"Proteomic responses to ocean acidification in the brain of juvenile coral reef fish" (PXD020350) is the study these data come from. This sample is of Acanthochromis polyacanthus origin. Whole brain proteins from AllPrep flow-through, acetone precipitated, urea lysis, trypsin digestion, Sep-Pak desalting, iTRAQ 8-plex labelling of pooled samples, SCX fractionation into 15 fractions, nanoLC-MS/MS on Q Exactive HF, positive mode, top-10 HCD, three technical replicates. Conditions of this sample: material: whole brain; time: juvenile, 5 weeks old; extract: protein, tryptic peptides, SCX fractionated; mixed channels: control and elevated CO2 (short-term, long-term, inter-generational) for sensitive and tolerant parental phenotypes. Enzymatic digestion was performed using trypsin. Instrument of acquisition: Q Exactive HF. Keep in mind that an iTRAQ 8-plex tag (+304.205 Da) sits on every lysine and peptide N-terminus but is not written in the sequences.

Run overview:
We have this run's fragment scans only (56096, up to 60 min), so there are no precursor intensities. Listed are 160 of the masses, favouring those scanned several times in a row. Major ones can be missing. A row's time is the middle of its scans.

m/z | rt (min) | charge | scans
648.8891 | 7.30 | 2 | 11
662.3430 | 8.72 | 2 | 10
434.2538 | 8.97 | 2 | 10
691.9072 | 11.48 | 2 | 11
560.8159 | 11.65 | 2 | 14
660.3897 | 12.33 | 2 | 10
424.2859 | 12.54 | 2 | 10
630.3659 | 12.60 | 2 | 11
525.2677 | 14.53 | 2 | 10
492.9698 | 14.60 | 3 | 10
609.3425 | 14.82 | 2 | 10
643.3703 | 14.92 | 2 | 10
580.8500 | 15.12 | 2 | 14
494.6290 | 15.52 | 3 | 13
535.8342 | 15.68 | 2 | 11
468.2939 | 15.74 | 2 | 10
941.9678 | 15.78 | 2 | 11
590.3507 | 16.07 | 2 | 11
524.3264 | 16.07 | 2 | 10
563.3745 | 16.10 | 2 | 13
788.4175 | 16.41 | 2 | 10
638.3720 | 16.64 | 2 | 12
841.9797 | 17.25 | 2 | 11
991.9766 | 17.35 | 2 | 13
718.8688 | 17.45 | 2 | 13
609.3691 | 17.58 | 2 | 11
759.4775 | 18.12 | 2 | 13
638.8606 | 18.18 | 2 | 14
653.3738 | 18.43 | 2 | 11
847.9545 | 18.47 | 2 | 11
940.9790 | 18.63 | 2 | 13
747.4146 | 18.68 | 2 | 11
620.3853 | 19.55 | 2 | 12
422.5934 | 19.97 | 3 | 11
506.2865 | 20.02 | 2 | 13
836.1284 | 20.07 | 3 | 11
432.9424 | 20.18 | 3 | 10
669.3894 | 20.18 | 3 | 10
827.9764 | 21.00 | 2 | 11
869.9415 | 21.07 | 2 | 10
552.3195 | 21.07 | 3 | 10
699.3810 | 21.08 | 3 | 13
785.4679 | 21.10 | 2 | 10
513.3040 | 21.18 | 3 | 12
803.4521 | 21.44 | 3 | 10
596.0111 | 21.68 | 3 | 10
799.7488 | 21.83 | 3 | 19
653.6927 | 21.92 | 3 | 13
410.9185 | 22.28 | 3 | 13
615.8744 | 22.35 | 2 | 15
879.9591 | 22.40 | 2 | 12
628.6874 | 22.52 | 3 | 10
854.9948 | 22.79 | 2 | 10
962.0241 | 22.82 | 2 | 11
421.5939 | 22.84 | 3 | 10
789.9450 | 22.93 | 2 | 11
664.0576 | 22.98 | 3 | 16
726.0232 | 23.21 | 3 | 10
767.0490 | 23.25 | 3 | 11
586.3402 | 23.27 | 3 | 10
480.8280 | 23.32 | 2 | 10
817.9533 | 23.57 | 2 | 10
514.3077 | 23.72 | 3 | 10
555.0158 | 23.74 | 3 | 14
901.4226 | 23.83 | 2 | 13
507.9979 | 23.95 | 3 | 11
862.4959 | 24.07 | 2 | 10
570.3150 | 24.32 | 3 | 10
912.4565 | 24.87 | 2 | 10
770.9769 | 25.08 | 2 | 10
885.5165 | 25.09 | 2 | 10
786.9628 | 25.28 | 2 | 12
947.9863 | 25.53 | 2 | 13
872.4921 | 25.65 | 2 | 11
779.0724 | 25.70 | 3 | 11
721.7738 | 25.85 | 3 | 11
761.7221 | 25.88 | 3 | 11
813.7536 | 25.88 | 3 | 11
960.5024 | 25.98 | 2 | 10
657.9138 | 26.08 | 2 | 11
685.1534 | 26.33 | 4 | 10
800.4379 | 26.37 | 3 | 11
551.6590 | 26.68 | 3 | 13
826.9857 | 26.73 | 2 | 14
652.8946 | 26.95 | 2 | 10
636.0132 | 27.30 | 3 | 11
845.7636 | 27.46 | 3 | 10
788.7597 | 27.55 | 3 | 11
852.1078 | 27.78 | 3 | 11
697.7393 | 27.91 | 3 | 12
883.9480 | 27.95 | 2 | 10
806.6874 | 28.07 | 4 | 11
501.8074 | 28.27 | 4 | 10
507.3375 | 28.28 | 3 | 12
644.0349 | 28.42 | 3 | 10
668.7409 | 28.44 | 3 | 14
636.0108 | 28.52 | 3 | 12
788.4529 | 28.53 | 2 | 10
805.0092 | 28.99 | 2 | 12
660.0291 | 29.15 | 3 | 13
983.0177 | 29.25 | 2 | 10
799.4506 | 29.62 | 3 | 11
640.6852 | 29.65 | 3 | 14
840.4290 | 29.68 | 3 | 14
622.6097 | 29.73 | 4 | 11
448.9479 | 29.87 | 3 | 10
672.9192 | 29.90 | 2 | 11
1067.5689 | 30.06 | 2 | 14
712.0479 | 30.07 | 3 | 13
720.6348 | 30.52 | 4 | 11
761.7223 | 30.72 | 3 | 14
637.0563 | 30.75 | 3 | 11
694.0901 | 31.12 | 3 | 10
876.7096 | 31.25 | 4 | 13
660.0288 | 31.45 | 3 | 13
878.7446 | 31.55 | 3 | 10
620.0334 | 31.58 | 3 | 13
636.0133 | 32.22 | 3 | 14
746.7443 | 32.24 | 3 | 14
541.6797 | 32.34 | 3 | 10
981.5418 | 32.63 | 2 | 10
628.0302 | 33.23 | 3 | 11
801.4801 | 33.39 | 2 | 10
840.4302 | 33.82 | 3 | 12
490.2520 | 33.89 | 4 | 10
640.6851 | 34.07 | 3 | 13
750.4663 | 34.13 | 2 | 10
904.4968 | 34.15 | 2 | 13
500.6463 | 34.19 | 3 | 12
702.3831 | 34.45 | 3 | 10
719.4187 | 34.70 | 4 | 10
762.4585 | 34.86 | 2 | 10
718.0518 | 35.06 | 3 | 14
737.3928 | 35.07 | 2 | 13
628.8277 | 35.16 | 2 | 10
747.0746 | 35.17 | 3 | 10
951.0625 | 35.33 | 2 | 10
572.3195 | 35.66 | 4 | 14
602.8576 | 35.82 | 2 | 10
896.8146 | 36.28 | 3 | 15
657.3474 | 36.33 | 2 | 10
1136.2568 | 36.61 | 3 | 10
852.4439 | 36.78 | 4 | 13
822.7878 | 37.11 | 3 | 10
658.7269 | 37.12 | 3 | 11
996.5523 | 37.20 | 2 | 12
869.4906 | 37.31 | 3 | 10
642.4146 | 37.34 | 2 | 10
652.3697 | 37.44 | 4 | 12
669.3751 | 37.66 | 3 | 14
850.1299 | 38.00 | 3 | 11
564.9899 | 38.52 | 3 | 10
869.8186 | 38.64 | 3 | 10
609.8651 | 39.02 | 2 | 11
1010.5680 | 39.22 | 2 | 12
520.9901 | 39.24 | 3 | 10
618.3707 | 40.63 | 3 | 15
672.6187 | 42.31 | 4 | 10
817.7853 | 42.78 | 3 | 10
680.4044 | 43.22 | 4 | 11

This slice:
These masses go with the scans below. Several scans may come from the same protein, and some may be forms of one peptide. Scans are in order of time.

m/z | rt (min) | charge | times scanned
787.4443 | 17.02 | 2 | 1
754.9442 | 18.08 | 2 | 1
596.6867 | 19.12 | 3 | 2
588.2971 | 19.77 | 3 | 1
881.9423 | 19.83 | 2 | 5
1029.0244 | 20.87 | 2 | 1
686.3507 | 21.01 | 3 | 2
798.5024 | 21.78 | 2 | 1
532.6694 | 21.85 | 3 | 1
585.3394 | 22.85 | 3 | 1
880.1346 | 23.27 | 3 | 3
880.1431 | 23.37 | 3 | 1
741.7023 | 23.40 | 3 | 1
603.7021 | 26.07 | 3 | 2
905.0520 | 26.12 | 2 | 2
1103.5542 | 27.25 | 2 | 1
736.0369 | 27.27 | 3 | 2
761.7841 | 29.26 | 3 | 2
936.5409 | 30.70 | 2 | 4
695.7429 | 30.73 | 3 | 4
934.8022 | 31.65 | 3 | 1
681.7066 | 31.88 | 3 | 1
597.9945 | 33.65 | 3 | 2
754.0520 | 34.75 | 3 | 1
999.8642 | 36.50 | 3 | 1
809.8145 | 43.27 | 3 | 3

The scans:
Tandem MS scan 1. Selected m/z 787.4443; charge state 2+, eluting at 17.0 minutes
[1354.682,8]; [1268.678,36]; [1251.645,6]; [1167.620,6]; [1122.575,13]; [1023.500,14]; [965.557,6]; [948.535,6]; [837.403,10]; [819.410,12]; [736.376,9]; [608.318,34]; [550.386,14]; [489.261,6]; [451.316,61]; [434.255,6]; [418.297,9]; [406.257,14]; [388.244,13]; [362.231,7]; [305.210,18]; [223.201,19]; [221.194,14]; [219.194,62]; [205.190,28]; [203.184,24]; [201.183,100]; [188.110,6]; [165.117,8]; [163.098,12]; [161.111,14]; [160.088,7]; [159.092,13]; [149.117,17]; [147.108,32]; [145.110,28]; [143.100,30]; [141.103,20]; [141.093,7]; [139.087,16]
Candidate: TSDQTWVK at M+1, confident
Fragment assignments:
159.092,imm W
305.210,whole tag
406.257,b1
451.316,y1
550.386,y2
608.318,b3
736.376,b4
819.410,b5-18
948.535,y5-17
965.557,y5
1023.500,b6
1122.575,b7
1167.620,y7

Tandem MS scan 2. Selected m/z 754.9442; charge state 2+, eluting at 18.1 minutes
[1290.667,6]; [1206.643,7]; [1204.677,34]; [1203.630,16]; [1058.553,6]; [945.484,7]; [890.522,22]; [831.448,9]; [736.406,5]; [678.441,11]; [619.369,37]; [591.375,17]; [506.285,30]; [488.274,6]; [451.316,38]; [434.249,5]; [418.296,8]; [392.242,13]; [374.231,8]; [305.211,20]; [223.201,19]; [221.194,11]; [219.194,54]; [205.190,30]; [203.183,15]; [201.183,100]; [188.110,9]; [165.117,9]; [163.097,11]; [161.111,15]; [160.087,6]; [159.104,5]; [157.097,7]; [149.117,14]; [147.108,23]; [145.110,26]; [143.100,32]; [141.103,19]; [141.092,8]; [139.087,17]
Candidate: SNLPDNLK, confident
Fragment assignments:
305.211,whole tag
392.242,b1
451.316,y1
488.274,b2-18
506.285,b2
591.375,a3
619.369,b3
678.441,y3
831.448,b5
890.522,y5
945.484,b6

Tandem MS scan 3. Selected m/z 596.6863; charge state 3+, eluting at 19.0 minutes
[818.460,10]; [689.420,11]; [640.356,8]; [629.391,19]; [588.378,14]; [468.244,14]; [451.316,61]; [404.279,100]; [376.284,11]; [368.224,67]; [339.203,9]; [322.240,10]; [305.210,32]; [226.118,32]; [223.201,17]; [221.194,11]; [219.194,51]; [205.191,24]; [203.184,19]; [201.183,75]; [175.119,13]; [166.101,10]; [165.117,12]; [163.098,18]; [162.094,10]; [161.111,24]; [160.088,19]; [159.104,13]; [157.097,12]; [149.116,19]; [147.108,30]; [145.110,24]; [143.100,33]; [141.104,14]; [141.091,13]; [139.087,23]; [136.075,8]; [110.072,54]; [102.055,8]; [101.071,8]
Candidate: VPQIEVETHK, confident
Fragment assignments:
101.071,imm Q
102.055,imm E
110.072,imm H
305.210,whole tag
339.203,int PQI
376.284,a1
404.279,b1
451.316,y1
468.244,int PQIE
588.378,y2
629.391,b3
689.420,y3
818.460,y4

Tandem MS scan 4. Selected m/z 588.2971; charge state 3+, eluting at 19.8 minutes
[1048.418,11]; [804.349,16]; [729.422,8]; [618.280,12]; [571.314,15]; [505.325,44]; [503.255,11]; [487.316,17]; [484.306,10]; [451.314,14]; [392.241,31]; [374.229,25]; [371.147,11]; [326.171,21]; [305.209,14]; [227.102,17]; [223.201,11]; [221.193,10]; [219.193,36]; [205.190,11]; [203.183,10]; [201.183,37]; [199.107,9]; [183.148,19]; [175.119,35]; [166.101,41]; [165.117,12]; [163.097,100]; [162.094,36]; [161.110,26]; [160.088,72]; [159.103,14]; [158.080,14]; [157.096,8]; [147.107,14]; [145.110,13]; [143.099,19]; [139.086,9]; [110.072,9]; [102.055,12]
Candidate: SIPLDEGEDEAQR, confident
Fragment assignments:
102.055,imm E
175.119,y1
305.209,whole tag
326.171,int PLD
392.241,b1
487.316,b2-18
503.255,y4
505.325,b2
618.280,y5
804.349,y7
1048.418,y9

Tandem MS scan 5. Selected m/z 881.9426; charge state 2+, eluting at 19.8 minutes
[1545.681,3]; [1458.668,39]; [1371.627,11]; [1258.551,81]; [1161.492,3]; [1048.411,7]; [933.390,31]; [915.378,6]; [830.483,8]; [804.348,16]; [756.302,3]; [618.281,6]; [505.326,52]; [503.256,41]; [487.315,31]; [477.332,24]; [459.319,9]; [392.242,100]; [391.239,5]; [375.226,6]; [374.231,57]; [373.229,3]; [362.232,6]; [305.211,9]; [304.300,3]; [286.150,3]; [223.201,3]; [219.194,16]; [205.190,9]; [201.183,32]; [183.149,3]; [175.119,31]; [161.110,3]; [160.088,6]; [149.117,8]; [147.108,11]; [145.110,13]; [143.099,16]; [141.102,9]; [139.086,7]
The same neutral mass as scan 4, in a different charge state and at about the same time. The peaks in common include scan 4's b1, b2, y1, y4, y5, y7 and y9.
Candidate: SIPLDEGEDEAQR, confident
Fragment assignments:
175.119,y1
286.150,y2-17
305.211,whole tag
392.242,b1
477.332,a2
487.315,b2-18
503.256,y4
505.326,b2
618.281,y5
804.348,y7
830.483,b5
915.378,y8-18
933.390,y8
1048.411,y9
1161.492,y10
1258.551,y11
1371.627,y12

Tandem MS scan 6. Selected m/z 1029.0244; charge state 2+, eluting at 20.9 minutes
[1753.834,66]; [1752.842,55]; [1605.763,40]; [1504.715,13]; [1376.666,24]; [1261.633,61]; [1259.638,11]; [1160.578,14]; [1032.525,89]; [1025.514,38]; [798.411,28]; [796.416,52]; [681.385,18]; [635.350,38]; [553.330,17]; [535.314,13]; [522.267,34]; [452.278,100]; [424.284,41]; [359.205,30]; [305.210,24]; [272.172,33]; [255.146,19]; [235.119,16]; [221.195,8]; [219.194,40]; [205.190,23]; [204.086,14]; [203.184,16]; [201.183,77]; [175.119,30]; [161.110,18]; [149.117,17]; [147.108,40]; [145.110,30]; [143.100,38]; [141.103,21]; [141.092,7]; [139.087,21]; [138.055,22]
Candidate: FTQDTQPHYIYSPR, confident
Fragment assignments:
175.119,y1
235.119,int PH
255.146,y2-17
272.172,y2
305.210,whole tag
359.205,y3
424.284,a1
452.278,b1
522.267,y4
535.314,b2-18
553.330,b2
635.350,y5
681.385,b3
796.416,b4
798.411,y6
1025.514,b6
1032.525,y8
1160.578,y9
1259.638,b8
1261.633,y10
1376.666,y11
1504.715,y12
1605.763,y13

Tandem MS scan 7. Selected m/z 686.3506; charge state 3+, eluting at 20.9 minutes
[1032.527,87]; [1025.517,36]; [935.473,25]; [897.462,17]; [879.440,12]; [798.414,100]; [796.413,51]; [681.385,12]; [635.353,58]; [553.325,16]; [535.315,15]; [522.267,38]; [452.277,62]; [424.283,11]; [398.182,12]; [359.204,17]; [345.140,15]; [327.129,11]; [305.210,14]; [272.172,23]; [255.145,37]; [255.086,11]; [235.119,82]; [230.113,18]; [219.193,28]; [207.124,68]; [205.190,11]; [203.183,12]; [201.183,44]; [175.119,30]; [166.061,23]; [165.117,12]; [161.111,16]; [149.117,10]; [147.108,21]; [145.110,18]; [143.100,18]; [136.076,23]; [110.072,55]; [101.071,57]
The same neutral mass as scan 6, at another charge and at about the same time. Recurring here: scan 6's b6, y1, y2, y3, y4, y5, y6 and y8.
Candidate: FTQDTQPHYIYSPR, confident
Fragment assignments:
101.071,imm Q
110.072,imm H
136.076,imm Y
175.119,y1
207.124,int PH-28
230.113,int TQ
235.119,int PH
255.145,y2-17
272.172,y2
305.210,whole tag
327.129,int TQD-18
345.140,int TQD
359.204,y3
398.182,int PHY
424.283,a1
452.277,b1
522.267,y4
535.315,b2-18
553.325,b2
635.353,y5
681.385,b3
796.413,b4
798.414,y6
897.462,b5
935.473,y7
1025.517,b6
1032.527,y8

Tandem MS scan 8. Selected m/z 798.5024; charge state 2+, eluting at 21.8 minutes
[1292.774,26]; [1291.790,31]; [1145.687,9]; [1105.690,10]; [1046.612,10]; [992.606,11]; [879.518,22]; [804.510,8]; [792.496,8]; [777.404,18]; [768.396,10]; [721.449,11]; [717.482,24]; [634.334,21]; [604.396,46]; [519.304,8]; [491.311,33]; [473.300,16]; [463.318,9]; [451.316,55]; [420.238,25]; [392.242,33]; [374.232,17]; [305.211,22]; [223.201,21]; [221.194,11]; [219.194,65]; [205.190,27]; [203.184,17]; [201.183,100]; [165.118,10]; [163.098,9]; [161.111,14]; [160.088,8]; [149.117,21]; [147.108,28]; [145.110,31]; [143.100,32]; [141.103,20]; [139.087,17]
Candidate: SVLISAGNVK, confident
Fragment assignments:
305.211,whole tag
392.242,b1
451.316,y1
463.318,a2
473.300,b2-18
491.311,b2
604.396,b3
717.482,b4
721.449,y4
792.496,y5
804.510,b5
879.518,y6
992.606,y7
1046.612,b8
1105.690,y8
1145.687,b9

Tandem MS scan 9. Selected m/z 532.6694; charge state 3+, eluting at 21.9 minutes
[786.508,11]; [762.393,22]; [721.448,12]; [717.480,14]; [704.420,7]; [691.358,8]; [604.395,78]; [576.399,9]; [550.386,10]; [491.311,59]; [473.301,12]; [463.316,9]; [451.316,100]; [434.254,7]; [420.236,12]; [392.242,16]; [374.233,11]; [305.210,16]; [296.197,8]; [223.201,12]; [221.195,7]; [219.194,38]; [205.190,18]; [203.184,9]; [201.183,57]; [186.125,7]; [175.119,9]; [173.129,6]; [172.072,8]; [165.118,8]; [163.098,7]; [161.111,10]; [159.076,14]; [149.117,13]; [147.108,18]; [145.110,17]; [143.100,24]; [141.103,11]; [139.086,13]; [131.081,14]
The same neutral mass as scan 8, at another charge and at about the same time. The peaks in common include scan 8's b1, b2, b3, b4, y1 and y4.
Candidate: SVLISAGNVK, confident
Fragment assignments:
131.081,int SA-28
159.076,int SA
172.072,int GN
305.210,whole tag
392.242,b1
451.316,y1
463.316,a2
473.301,b2-18
491.311,b2
550.386,y2
576.399,a3
604.395,b3
704.420,y4-17
717.480,b4
721.448,y4
786.508,b5-18

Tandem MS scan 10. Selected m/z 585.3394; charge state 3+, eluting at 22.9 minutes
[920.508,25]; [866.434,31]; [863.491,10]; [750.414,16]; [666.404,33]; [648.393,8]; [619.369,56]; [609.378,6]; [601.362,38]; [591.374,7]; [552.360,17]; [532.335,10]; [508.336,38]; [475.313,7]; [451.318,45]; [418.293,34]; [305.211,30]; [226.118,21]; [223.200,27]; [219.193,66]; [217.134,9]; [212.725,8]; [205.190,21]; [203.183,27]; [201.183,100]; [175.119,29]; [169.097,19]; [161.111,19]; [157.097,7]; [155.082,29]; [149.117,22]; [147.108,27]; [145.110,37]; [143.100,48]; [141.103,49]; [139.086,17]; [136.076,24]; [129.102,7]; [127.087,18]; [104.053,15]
Candidate: LGGSPFGPAGTGK, confident
Fragment assignments:
226.118,int GPA
305.211,whole tag
418.293,b1
451.318,y1
475.313,b2
508.336,y2
532.335,b3
591.374,y3-18
601.362,b4-18
609.378,y3
619.369,b4
648.393,y4-18
666.404,y4
863.491,b6
920.508,b7

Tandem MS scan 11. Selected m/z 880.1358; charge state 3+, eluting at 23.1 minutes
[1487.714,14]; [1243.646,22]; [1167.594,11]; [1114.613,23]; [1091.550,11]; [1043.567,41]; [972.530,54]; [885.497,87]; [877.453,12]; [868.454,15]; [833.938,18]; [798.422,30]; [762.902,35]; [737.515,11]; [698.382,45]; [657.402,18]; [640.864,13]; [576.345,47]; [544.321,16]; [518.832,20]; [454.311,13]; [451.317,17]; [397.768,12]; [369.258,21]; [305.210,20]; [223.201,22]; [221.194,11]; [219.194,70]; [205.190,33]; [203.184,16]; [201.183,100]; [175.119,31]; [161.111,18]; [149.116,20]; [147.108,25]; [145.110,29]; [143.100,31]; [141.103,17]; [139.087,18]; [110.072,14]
Candidate: KGIEDEDEAASPMLQIQR, confident
Fragment assignments:
175.119,y1
305.210,whole tag
369.258,b1^2
397.768,b2^2
454.311,b3^2
518.832,b4^2
544.321,y4
576.345,b5^2
640.864,b6^2
657.402,y5
698.382,b7^2
737.515,b1
762.902,b8^2
798.422,b9^2
833.938,b10^2
877.453,b11^2
885.497,y7
972.530,y8
1043.567,y9
1114.613,y10
1243.646,y11
1487.714,y13

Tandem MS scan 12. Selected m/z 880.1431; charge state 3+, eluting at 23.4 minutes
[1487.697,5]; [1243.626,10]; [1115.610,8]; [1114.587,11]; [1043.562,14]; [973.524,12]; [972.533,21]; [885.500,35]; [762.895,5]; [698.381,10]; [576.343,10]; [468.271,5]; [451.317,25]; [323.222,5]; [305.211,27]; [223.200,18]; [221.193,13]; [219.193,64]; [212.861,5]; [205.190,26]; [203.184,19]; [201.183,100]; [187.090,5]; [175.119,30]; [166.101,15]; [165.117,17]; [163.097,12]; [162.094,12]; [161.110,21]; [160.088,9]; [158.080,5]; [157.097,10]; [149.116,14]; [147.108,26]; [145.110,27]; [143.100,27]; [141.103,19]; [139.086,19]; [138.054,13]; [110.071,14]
The same precursor as scan 11 and at about the same time. Recurring here: that scan's b7^2, b8^2, y1, y7, y8, y9, y11 and y13.
Candidate: KGIEDEDEAASPMLQIQR, fairly confident
Fragment assignments:
175.119,y1
305.211,whole tag
576.343,b5^2
698.381,b7^2
762.895,b8^2
885.500,y7
972.533,y8
1043.562,y9
1114.587,y10
1243.626,y11
1487.697,y13

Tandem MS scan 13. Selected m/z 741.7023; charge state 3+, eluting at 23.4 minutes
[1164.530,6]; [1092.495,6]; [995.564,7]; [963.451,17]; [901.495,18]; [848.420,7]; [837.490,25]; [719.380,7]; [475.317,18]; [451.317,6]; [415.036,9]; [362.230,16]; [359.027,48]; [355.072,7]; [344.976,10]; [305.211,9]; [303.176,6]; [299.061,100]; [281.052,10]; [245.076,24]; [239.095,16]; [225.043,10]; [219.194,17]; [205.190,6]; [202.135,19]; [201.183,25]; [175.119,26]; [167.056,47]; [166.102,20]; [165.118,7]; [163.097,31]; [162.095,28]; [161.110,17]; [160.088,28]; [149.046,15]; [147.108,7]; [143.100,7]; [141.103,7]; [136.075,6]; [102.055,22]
Candidate: GIEDEDEAASPM[Oxidation]LQIQR at M+1, confident
Fragment assignments:
102.055,imm E
175.119,y1
303.176,y2
305.211,whole tag
362.230,b1
475.317,b2
719.380,b4
837.490,y7-64
848.420,b5
901.495,y7
963.451,b6
995.564,y9-64
1092.495,b7

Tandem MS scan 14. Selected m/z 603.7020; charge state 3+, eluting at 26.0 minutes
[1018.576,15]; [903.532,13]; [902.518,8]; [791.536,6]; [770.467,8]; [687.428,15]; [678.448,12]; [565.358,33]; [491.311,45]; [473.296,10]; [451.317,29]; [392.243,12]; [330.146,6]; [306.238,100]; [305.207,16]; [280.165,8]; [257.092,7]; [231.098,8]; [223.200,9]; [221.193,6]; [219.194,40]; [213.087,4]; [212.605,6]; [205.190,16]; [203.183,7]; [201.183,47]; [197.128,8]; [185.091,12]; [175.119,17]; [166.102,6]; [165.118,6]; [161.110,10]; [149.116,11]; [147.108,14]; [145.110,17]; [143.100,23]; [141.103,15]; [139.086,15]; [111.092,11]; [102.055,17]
Candidate: SVPVTTELLNK, confident
Fragment assignments:
102.055,imm E
392.243,b1
451.317,y1
473.296,b2-18
491.311,b2
565.358,y2
678.448,y3
687.428,b4
770.467,b5-18
791.536,y4
903.532,y5-17
1018.576,b7

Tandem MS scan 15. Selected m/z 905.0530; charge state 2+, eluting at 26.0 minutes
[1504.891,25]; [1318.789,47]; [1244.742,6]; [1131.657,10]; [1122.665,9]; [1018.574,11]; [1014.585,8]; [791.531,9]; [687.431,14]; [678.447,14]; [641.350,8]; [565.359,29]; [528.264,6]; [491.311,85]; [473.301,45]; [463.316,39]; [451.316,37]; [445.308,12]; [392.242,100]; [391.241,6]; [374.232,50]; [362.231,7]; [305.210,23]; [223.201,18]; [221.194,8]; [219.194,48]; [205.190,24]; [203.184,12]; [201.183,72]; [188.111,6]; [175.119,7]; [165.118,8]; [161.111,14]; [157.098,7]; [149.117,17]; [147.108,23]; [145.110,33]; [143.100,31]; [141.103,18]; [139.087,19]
Same neutral mass as scan 14, at another charge and at about the same time. The peaks in common include that scan's b1, b2, b4, b7, y1, y2, y3 and y4.
Candidate: SVPVTTELLNK, confident
Fragment assignments:
305.210,whole tag
392.242,b1
451.316,y1
463.316,a2
473.301,b2-18
491.311,b2
528.264,int PVTTE
565.359,y2
641.350,int PVTTEL
678.447,y3
687.431,b4
791.531,y4
1018.574,b7
1122.665,y7
1131.657,b8
1244.742,b9
1318.789,y9

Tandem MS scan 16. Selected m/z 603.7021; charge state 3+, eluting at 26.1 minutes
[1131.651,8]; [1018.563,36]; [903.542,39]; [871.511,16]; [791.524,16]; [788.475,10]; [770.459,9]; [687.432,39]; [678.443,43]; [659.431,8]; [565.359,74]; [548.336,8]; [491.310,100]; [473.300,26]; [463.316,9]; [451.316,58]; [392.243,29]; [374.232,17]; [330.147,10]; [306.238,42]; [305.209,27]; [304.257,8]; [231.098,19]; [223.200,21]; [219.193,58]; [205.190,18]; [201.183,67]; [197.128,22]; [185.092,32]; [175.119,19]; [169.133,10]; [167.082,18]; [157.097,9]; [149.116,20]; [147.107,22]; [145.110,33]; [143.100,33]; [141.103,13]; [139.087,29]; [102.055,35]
Same precursor as scan 14 and at about the same time. Shared peaks include that scan's b1, b2, b4, b7, y1, y2, y3 and y4.
Candidate: SVPVTTELLNK, confident
Fragment assignments:
102.055,imm E
169.133,int VP-28
197.128,int VP
231.098,int TE
305.209,whole tag
392.243,b1
451.316,y1
463.316,a2
473.300,b2-18
491.310,b2
548.336,y2-17
565.359,y2
678.443,y3
687.432,b4
770.459,b5-18
788.475,b5
791.524,y4
871.511,b6-18
903.542,y5-17
1018.563,b7
1131.651,b8

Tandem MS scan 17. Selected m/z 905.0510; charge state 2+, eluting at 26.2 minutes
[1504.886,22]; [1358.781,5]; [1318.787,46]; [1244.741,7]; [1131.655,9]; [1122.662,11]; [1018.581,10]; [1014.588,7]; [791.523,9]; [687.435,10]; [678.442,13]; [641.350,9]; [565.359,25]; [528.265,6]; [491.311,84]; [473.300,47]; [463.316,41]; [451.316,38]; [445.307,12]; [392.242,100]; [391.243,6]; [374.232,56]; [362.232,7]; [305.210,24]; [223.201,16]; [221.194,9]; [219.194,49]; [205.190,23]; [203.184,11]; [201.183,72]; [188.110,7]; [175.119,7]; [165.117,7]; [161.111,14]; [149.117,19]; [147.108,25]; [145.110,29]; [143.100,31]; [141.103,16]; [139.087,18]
The same neutral mass as scan 16, in a different charge state and at about the same time. Recurring here: scan 16's b2, b4, b7, b8, y1, y2, y3 and y4.
Candidate: SVPVTTELLNK, confident
Fragment assignments:
305.210,whole tag
392.242,b1
451.316,y1
463.316,a2
473.300,b2-18
491.311,b2
528.265,int PVTTE
565.359,y2
641.350,int PVTTEL
678.442,y3
687.435,b4
791.523,y4
1018.581,b7
1122.662,y7
1131.655,b8
1244.741,b9
1318.787,y9
1358.781,b10

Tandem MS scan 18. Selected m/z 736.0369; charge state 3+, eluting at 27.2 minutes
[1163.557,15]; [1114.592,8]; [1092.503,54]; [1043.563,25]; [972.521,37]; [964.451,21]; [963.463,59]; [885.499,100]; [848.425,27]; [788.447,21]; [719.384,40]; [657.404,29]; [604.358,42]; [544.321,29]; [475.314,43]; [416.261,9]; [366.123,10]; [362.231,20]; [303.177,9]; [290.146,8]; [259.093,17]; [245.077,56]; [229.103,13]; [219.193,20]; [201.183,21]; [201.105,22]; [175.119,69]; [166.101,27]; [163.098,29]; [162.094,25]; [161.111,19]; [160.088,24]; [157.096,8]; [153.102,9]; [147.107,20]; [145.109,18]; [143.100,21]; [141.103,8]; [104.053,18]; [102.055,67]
Relative to scan 11, the neutral mass is about 432.30 Da lighter. Shared peaks include that scan's y1, y4, y5, y7, y8, y9 and y10.
Candidate: GIEDEDEAASPMLQIQR, confident
Fragment assignments:
102.055,imm E
104.053,imm M
175.119,y1
245.077,int ED
303.177,y2
362.231,b1
416.261,y3
475.314,b2
544.321,y4
604.358,b3
657.404,y5
719.384,b4
788.447,y6
848.425,b5
885.499,y7
963.463,b6
972.521,y8
1043.563,y9
1092.503,b7
1114.592,y10
1163.557,b8

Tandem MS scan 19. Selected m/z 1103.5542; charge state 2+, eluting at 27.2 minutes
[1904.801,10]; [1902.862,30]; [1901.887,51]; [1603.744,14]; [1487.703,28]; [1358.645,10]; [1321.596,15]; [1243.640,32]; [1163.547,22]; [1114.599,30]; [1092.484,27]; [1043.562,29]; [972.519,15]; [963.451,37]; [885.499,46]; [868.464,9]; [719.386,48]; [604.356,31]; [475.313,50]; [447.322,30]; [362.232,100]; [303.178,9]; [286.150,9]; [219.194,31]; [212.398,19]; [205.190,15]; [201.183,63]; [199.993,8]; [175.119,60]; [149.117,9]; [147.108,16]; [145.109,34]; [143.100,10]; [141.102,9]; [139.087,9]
Same neutral mass as scan 18, in a different charge state and at about the same time. Recurring here: scan 18's b7, b8, y1, y2, y7, y8, y9 and y10.
Candidate: GIEDEDEAASPMLQIQR, confident
Fragment assignments:
175.119,y1
286.150,y2-17
303.178,y2
362.232,b1
447.322,a2
475.313,b2
604.356,b3
719.386,b4
868.464,y7-17
885.499,y7
963.451,b6
972.519,y8
1043.562,y9
1092.484,b7
1114.599,y10
1163.547,b8
1243.640,y11
1321.596,b10
1358.645,y12
1487.703,y13

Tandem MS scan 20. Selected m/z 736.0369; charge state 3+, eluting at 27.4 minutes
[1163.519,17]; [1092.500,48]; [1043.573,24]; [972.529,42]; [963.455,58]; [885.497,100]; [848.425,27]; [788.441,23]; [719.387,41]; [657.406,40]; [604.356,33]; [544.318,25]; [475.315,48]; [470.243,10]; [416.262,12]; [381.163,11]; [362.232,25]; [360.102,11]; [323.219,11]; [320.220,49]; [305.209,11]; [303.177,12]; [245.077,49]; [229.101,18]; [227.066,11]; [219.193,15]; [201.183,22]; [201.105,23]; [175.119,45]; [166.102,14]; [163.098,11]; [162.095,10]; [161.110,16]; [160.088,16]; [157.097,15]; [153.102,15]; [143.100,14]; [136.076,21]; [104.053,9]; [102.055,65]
The same precursor as scan 18 and at about the same time. Recurring here: that scan's y2, y3, y4, y5, y6, y7, y8 and y9.
Candidate: GIEDEDEAASPMLQIQR, confident
Fragment assignments:
102.055,imm E
104.053,imm M
175.119,y1
201.105,int PM-28
227.066,int ED-18
229.101,int PM
245.077,int ED
303.177,y2
360.102,int DED
362.232,b1
416.262,y3
470.243,int PMLQ
475.315,b2
544.318,y4
604.356,b3
657.406,y5
719.387,b4
788.441,y6
848.425,b5
885.497,y7
963.455,b6
972.529,y8
1043.573,y9
1092.500,b7
1163.519,b8

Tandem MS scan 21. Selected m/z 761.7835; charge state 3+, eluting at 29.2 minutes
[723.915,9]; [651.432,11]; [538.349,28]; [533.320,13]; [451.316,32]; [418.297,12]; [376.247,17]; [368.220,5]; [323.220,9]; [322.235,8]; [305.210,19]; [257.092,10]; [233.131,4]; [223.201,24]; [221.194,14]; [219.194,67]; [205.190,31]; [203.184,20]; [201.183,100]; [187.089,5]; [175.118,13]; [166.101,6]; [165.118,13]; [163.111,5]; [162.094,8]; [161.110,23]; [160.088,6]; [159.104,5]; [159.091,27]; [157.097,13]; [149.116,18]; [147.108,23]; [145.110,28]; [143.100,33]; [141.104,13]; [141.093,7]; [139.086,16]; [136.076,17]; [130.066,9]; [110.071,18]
Candidate: ALNRPILYSNWLSK, fairly confident
Fragment assignments:
136.076,imm Y
159.091,imm W
305.210,whole tag
376.247,b1
451.316,y1
538.349,y2
651.432,y3
723.915,b10^2

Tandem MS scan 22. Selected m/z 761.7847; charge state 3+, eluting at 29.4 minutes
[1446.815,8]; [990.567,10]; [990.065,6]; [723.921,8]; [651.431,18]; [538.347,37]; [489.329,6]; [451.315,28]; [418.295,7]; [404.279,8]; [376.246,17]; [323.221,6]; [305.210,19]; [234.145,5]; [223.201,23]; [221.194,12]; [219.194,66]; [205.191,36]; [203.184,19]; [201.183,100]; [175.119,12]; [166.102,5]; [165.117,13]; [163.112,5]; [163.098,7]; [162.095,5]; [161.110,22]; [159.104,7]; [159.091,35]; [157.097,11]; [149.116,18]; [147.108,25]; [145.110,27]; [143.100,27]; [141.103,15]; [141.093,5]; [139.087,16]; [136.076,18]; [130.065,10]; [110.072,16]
Same precursor as scan 21 and at about the same time. Shared peaks include that scan's b1, b10^2, y1, y2 and y3.
Candidate: ALNRPILYSNWLSK, fairly confident
Fragment assignments:
136.076,imm Y
159.091,imm W
305.210,whole tag
376.246,b1
451.315,y1
489.329,b2
538.347,y2
651.431,y3
723.921,b10^2
1446.815,b10

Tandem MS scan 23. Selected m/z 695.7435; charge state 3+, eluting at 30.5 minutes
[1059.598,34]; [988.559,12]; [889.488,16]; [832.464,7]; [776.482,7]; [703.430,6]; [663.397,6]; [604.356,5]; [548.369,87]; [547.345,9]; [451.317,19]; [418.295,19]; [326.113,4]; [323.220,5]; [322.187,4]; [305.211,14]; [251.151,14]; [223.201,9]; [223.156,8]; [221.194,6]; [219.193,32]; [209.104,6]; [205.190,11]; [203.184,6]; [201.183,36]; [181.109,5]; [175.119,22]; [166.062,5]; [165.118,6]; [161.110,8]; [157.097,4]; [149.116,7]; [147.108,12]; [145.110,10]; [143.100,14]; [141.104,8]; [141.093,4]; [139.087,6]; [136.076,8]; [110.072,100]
Candidate: LEGVEGVAHIIDPK, confident
Fragment assignments:
110.072,imm H
157.097,int GV
181.109,int AH-28
209.104,int AH
223.156,int HI-28
251.151,int HI
305.211,whole tag
322.187,int AHI
418.295,b1
451.317,y1
547.345,b2
548.369,y2
604.356,b3
663.397,y3
703.430,b4
776.482,y4
832.464,b5
889.488,b6
988.559,b7
1059.598,b8

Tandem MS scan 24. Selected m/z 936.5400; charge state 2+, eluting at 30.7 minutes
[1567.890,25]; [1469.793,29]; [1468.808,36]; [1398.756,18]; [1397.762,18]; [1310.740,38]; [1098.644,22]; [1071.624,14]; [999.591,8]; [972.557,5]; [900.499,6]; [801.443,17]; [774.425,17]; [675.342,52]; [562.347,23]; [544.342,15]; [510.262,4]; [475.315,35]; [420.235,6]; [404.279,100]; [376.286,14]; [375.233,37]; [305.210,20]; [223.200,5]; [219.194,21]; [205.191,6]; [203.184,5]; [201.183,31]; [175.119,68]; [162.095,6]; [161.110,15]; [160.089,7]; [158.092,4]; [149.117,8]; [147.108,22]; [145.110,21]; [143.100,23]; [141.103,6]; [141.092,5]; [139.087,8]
Candidate: VASPDVVVPTLDTVR, confident
Fragment assignments:
158.092,y1-17
175.119,y1
305.210,whole tag
375.233,y3
376.286,a1
404.279,b1
475.315,b2
544.342,b3-18
562.347,b3
774.425,b5
801.443,y7
900.499,y8
972.557,b7
999.591,y9
1071.624,b8
1098.644,y10
1310.740,y12
1397.762,y13
1398.756,y13+i
1468.808,y14

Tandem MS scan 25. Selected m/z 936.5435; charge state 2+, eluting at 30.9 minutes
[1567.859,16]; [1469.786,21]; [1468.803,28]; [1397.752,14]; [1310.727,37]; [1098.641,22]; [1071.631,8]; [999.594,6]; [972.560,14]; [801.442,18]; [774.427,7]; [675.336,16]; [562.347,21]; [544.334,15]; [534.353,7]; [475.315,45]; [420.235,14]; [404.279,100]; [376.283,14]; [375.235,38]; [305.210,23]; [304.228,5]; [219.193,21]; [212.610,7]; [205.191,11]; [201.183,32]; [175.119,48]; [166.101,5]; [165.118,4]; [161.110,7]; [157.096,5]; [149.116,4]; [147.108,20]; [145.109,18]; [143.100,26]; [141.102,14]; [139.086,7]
The same precursor as scan 24 and at about the same time. Recurring here: that scan's y1, y3, y7, y9, y10, y12, y13 and y14.
Candidate: VASPDVVVPTLDTVR, confident
Fragment assignments:
175.119,y1
305.210,whole tag
375.235,y3
376.283,a1
404.279,b1
475.315,b2
534.353,a3
544.334,b3-18
562.347,b3
774.427,b5
801.442,y7
972.560,b7
999.594,y9
1071.631,b8
1098.641,y10
1310.727,y12
1397.752,y13
1468.803,y14

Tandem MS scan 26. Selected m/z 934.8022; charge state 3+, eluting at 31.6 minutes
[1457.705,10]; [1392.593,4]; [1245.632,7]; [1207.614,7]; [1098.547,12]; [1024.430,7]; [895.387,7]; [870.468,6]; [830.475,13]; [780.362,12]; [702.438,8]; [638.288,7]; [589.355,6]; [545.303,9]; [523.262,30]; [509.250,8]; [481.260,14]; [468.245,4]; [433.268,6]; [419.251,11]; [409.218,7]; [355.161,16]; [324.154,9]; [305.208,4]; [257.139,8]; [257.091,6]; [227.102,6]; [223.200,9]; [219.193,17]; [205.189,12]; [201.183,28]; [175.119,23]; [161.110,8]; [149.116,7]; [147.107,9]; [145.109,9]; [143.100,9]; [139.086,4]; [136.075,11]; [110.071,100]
Candidate: NVALYNNNHPDFPMPIDQLER at M+1, fairly confident
Fragment assignments:
110.071,imm H
136.075,imm Y
175.119,y1
305.208,whole tag
419.251,b1
545.303,y4
589.355,b3
702.438,b4
870.468,y7
1098.547,y9
1207.614,b8
1245.632,y10
1457.705,y12

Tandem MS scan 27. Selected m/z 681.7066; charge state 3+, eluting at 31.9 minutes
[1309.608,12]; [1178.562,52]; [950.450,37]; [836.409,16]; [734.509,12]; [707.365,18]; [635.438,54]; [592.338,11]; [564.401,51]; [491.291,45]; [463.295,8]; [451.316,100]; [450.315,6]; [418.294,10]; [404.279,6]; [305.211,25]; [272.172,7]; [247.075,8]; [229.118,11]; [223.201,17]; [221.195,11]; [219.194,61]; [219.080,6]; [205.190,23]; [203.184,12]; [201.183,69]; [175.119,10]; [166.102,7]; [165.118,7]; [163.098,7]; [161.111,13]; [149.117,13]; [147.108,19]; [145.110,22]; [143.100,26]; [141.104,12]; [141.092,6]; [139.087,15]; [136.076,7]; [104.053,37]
Candidate: WTDENIDMVALK, confident
Fragment assignments:
104.053,imm M
219.080,int DM-28
229.118,int ID
247.075,int DM
305.211,whole tag
451.316,y1
463.295,a1
491.291,b1
564.401,y2
592.338,b2
635.438,y3
707.365,b3
734.509,y4
836.409,b4
950.450,b5
1178.562,b7
1309.608,b8

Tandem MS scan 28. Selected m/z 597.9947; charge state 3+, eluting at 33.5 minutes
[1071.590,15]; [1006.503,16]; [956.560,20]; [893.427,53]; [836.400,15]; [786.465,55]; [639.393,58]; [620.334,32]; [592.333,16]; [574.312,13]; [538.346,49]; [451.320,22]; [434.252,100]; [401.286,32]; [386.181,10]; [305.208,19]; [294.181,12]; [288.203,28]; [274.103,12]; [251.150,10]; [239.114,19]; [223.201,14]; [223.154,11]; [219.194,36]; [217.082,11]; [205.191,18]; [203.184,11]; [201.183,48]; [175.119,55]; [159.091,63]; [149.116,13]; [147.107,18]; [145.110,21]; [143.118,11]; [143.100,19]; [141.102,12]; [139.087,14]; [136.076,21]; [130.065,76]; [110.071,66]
Candidate: EWTDGLFTHILR, confident
Fragment assignments:
110.071,imm H
159.091,imm W
175.119,y1
217.082,int TD
223.154,int HI-28
239.114,int TH
251.150,int HI
274.103,int TDG
288.203,y2
386.181,int FTH
401.286,y3
434.252,b1
538.346,y4
592.333,a2
620.334,b2
639.393,y5
786.465,y6
836.400,b4
893.427,b5
956.560,y8
1006.503,b6
1071.590,y9

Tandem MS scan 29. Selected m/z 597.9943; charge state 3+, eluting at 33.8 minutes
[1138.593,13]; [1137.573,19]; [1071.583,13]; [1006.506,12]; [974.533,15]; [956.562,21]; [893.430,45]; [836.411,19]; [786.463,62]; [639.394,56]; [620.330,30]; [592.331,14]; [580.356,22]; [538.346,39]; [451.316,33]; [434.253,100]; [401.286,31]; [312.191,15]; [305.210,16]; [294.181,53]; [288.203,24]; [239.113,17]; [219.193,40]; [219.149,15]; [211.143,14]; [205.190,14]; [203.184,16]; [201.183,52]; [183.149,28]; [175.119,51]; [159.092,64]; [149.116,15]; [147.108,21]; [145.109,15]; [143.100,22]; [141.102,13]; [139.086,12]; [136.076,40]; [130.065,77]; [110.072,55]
Same precursor as scan 28 and at about the same time. Recurring here: scan 28's y1, y2, y3, y4, y5, y6, y8 and y9.
Candidate: EWTDGLFTHILR, confident
Fragment assignments:
110.072,imm H
159.092,imm W
175.119,y1
239.113,int TH
288.203,y2
305.210,whole tag
401.286,y3
434.253,b1
538.346,y4
620.330,b2
639.394,y5
786.463,y6
836.411,b4
893.430,b5
956.562,y8
1006.506,b6
1071.583,y9

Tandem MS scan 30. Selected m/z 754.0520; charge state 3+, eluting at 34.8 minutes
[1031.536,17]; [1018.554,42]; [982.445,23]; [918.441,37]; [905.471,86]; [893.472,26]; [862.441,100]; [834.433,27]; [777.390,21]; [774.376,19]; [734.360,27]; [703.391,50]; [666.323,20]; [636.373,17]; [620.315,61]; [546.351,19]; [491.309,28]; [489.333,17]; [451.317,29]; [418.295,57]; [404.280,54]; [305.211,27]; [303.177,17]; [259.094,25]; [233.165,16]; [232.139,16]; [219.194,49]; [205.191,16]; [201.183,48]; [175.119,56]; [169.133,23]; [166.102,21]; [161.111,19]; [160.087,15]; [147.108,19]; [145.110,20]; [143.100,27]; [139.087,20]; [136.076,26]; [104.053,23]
Candidate: VSPDMAIFITM[Oxidation]NPGYAGR, confident
Fragment assignments:
104.053,imm M
136.076,imm Y
175.119,y1
232.139,y2
303.177,y3
305.211,whole tag
404.280,b1
491.309,b2
620.315,y6
703.391,b4
734.360,y7
834.433,b5
905.471,b6
918.441,y9-64
982.445,y9
1018.554,b7
Looks chimeric with: LAM[Oxidation]QEFM[Oxidation]VLPVGAESFR (3+), giving b2 489.333, b3 636.373, y6 666.323, y8 862.441, b5 893.472

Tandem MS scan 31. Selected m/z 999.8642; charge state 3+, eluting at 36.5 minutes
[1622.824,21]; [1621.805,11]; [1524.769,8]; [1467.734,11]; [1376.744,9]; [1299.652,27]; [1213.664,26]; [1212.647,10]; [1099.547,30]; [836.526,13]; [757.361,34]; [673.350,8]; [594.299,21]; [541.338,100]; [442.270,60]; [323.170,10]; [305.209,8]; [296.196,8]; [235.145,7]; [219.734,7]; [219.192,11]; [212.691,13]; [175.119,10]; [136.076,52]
Candidate: HVPVVYVDYPGPASLTQIYGTFNR, confident
Fragment assignments:
136.076,imm Y
175.119,y1
296.196,int VPV
305.209,whole tag
323.170,int PGPA
442.270,b1
541.338,b2
594.299,y5
673.350,int PVVYVD
757.361,y6
836.526,b5
1099.547,y9
1212.647,y10
1299.652,y11
1376.744,b9
1467.734,y13
1524.769,y14
1621.805,y15

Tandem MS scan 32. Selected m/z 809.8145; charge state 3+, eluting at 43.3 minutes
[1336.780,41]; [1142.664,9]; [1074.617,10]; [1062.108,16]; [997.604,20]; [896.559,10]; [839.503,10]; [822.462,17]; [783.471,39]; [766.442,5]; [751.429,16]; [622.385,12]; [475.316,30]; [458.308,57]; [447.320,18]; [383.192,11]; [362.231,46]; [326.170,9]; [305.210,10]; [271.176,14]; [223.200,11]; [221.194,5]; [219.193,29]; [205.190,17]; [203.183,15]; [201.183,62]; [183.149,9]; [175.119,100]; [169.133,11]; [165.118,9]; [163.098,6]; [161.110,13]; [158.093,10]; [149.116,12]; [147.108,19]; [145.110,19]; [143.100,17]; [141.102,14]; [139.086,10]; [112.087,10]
Candidate: GIFEALRPLETLPVEGLIR, confident
Fragment assignments:
112.087,imm R-17
158.093,y1-17
175.119,y1
271.176,y2-17
305.210,whole tag
326.170,int PVE
362.231,b1
383.192,int PVEG
447.320,a2
458.308,y4
475.316,b2
622.385,b3
751.429,b4
766.442,b11^2
783.471,y7
822.462,b5
896.559,y8
997.604,y9
1062.108,b17-17^2
1074.617,b7-17
1336.780,y12

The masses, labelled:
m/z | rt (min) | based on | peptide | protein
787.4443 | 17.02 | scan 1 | TSDQTWVK at M+1 | Cytoplasmic dynein 1 heavy chain 1 (A0A3Q1GM75)
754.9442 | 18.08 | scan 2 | SNLPDNLK | Cytoplasmic dynein 1 heavy chain 1 (A0A3Q1GM75)
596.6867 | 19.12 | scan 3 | VPQIEVETHK | Cytoplasmic dynein 1 heavy chain 1 (A0A3Q1GM75)
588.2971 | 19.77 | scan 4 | SIPLDEGEDEAQR | Cytoplasmic dynein 1 heavy chain 1 (A0A3Q1GM75)
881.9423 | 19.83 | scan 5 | SIPLDEGEDEAQR | Cytoplasmic dynein 1 heavy chain 1 (A0A3Q1GM75)
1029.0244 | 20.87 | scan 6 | FTQDTQPHYIYSPR | Cytoplasmic dynein 1 heavy chain 1 (A0A3Q1GM75)
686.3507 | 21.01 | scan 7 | FTQDTQPHYIYSPR | Cytoplasmic dynein 1 heavy chain 1 (A0A3Q1GM75)
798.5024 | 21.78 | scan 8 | SVLISAGNVK | Cytoplasmic dynein 1 heavy chain 1 (A0A3Q1GM75)
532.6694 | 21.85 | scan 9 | SVLISAGNVK | Cytoplasmic dynein 1 heavy chain 1 (A0A3Q1GM75)
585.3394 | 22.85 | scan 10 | LGGSPFGPAGTGK | Cytoplasmic dynein 1 heavy chain 1 (A0A3Q1GM75)
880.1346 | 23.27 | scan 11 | KGIEDEDEAASPMLQIQR | Cytoplasmic dynein 1 heavy chain 1 (A0A3Q1GM75)
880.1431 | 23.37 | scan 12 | KGIEDEDEAASPMLQIQR | Cytoplasmic dynein 1 heavy chain 1 (A0A3Q1GM75)
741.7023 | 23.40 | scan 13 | GIEDEDEAASPM[Oxidation]LQIQR at M+1 | Cytoplasmic dynein 1 heavy chain 1 (A0A3Q1GM75)
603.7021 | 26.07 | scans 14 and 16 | SVPVTTELLNK | Cytoplasmic dynein 1 heavy chain 1 (A0A3Q1GM75)
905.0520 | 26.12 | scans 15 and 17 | SVPVTTELLNK | Cytoplasmic dynein 1 heavy chain 1 (A0A3Q1GM75)
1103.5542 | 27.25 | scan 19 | GIEDEDEAASPMLQIQR | Cytoplasmic dynein 1 heavy chain 1 (A0A3Q1GM75)
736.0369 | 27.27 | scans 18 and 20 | GIEDEDEAASPMLQIQR | Cytoplasmic dynein 1 heavy chain 1 (A0A3Q1GM75)
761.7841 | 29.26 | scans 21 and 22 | ALNRPILYSNWLSK | Cytoplasmic dynein 1 heavy chain 1 (A0A3Q1GM75)
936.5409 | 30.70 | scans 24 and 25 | VASPDVVVPTLDTVR | Cytoplasmic dynein 1 heavy chain 1 (A0A3Q1GM75)
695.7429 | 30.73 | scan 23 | LEGVEGVAHIIDPK | Cytoplasmic dynein 1 heavy chain 1 (A0A3Q1GM75)
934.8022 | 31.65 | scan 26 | NVALYNNNHPDFPMPIDQLER at M+1 | Cytoplasmic dynein 1 heavy chain 1 (A0A3Q1GM75)
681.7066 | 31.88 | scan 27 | WTDENIDMVALK | Cytoplasmic dynein 1 heavy chain 1 (A0A3Q1GM75)
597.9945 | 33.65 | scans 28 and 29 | EWTDGLFTHILR | Cytoplasmic dynein 1 heavy chain 1 (A0A3Q1GM75)
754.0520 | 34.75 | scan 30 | VSPDMAIFITM[Oxidation]NPGYAGR | Cytoplasmic dynein 1 heavy chain 1 (A0A3Q1GM75)
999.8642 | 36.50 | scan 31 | HVPVVYVDYPGPASLTQIYGTFNR | Cytoplasmic dynein 1 heavy chain 1 (A0A3Q1GM75)
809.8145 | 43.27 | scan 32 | GIFEALRPLETLPVEGLIR | Cytoplasmic dynein 1 heavy chain 1 (A0A3Q1GM75)

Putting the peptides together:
- Scans 1, 2, 3, 4, 5, 6, 7, 8, 9, 10, 11, 12, 13, 14, 15, 16, 17, 18, 19, 20, 21, 22, 23, 24, 25, 26, 27, 28, 29, 30, 31 and 32: 19 peptides of Cytoplasmic dynein 1 heavy chain 1 (A0A3Q1GM75). These scans cover residues 1892-1904, 1985-1995, 1999-2024, 2086-2095, 2235-2248, 2265-2276, 2375-2387, 2390-2407, 2458-2478, 2542-2566, 2685-2692, 2720-2743, 2774-2787, 2795-2813, 2835-2846 and 2856-2869 of its 4612 residues.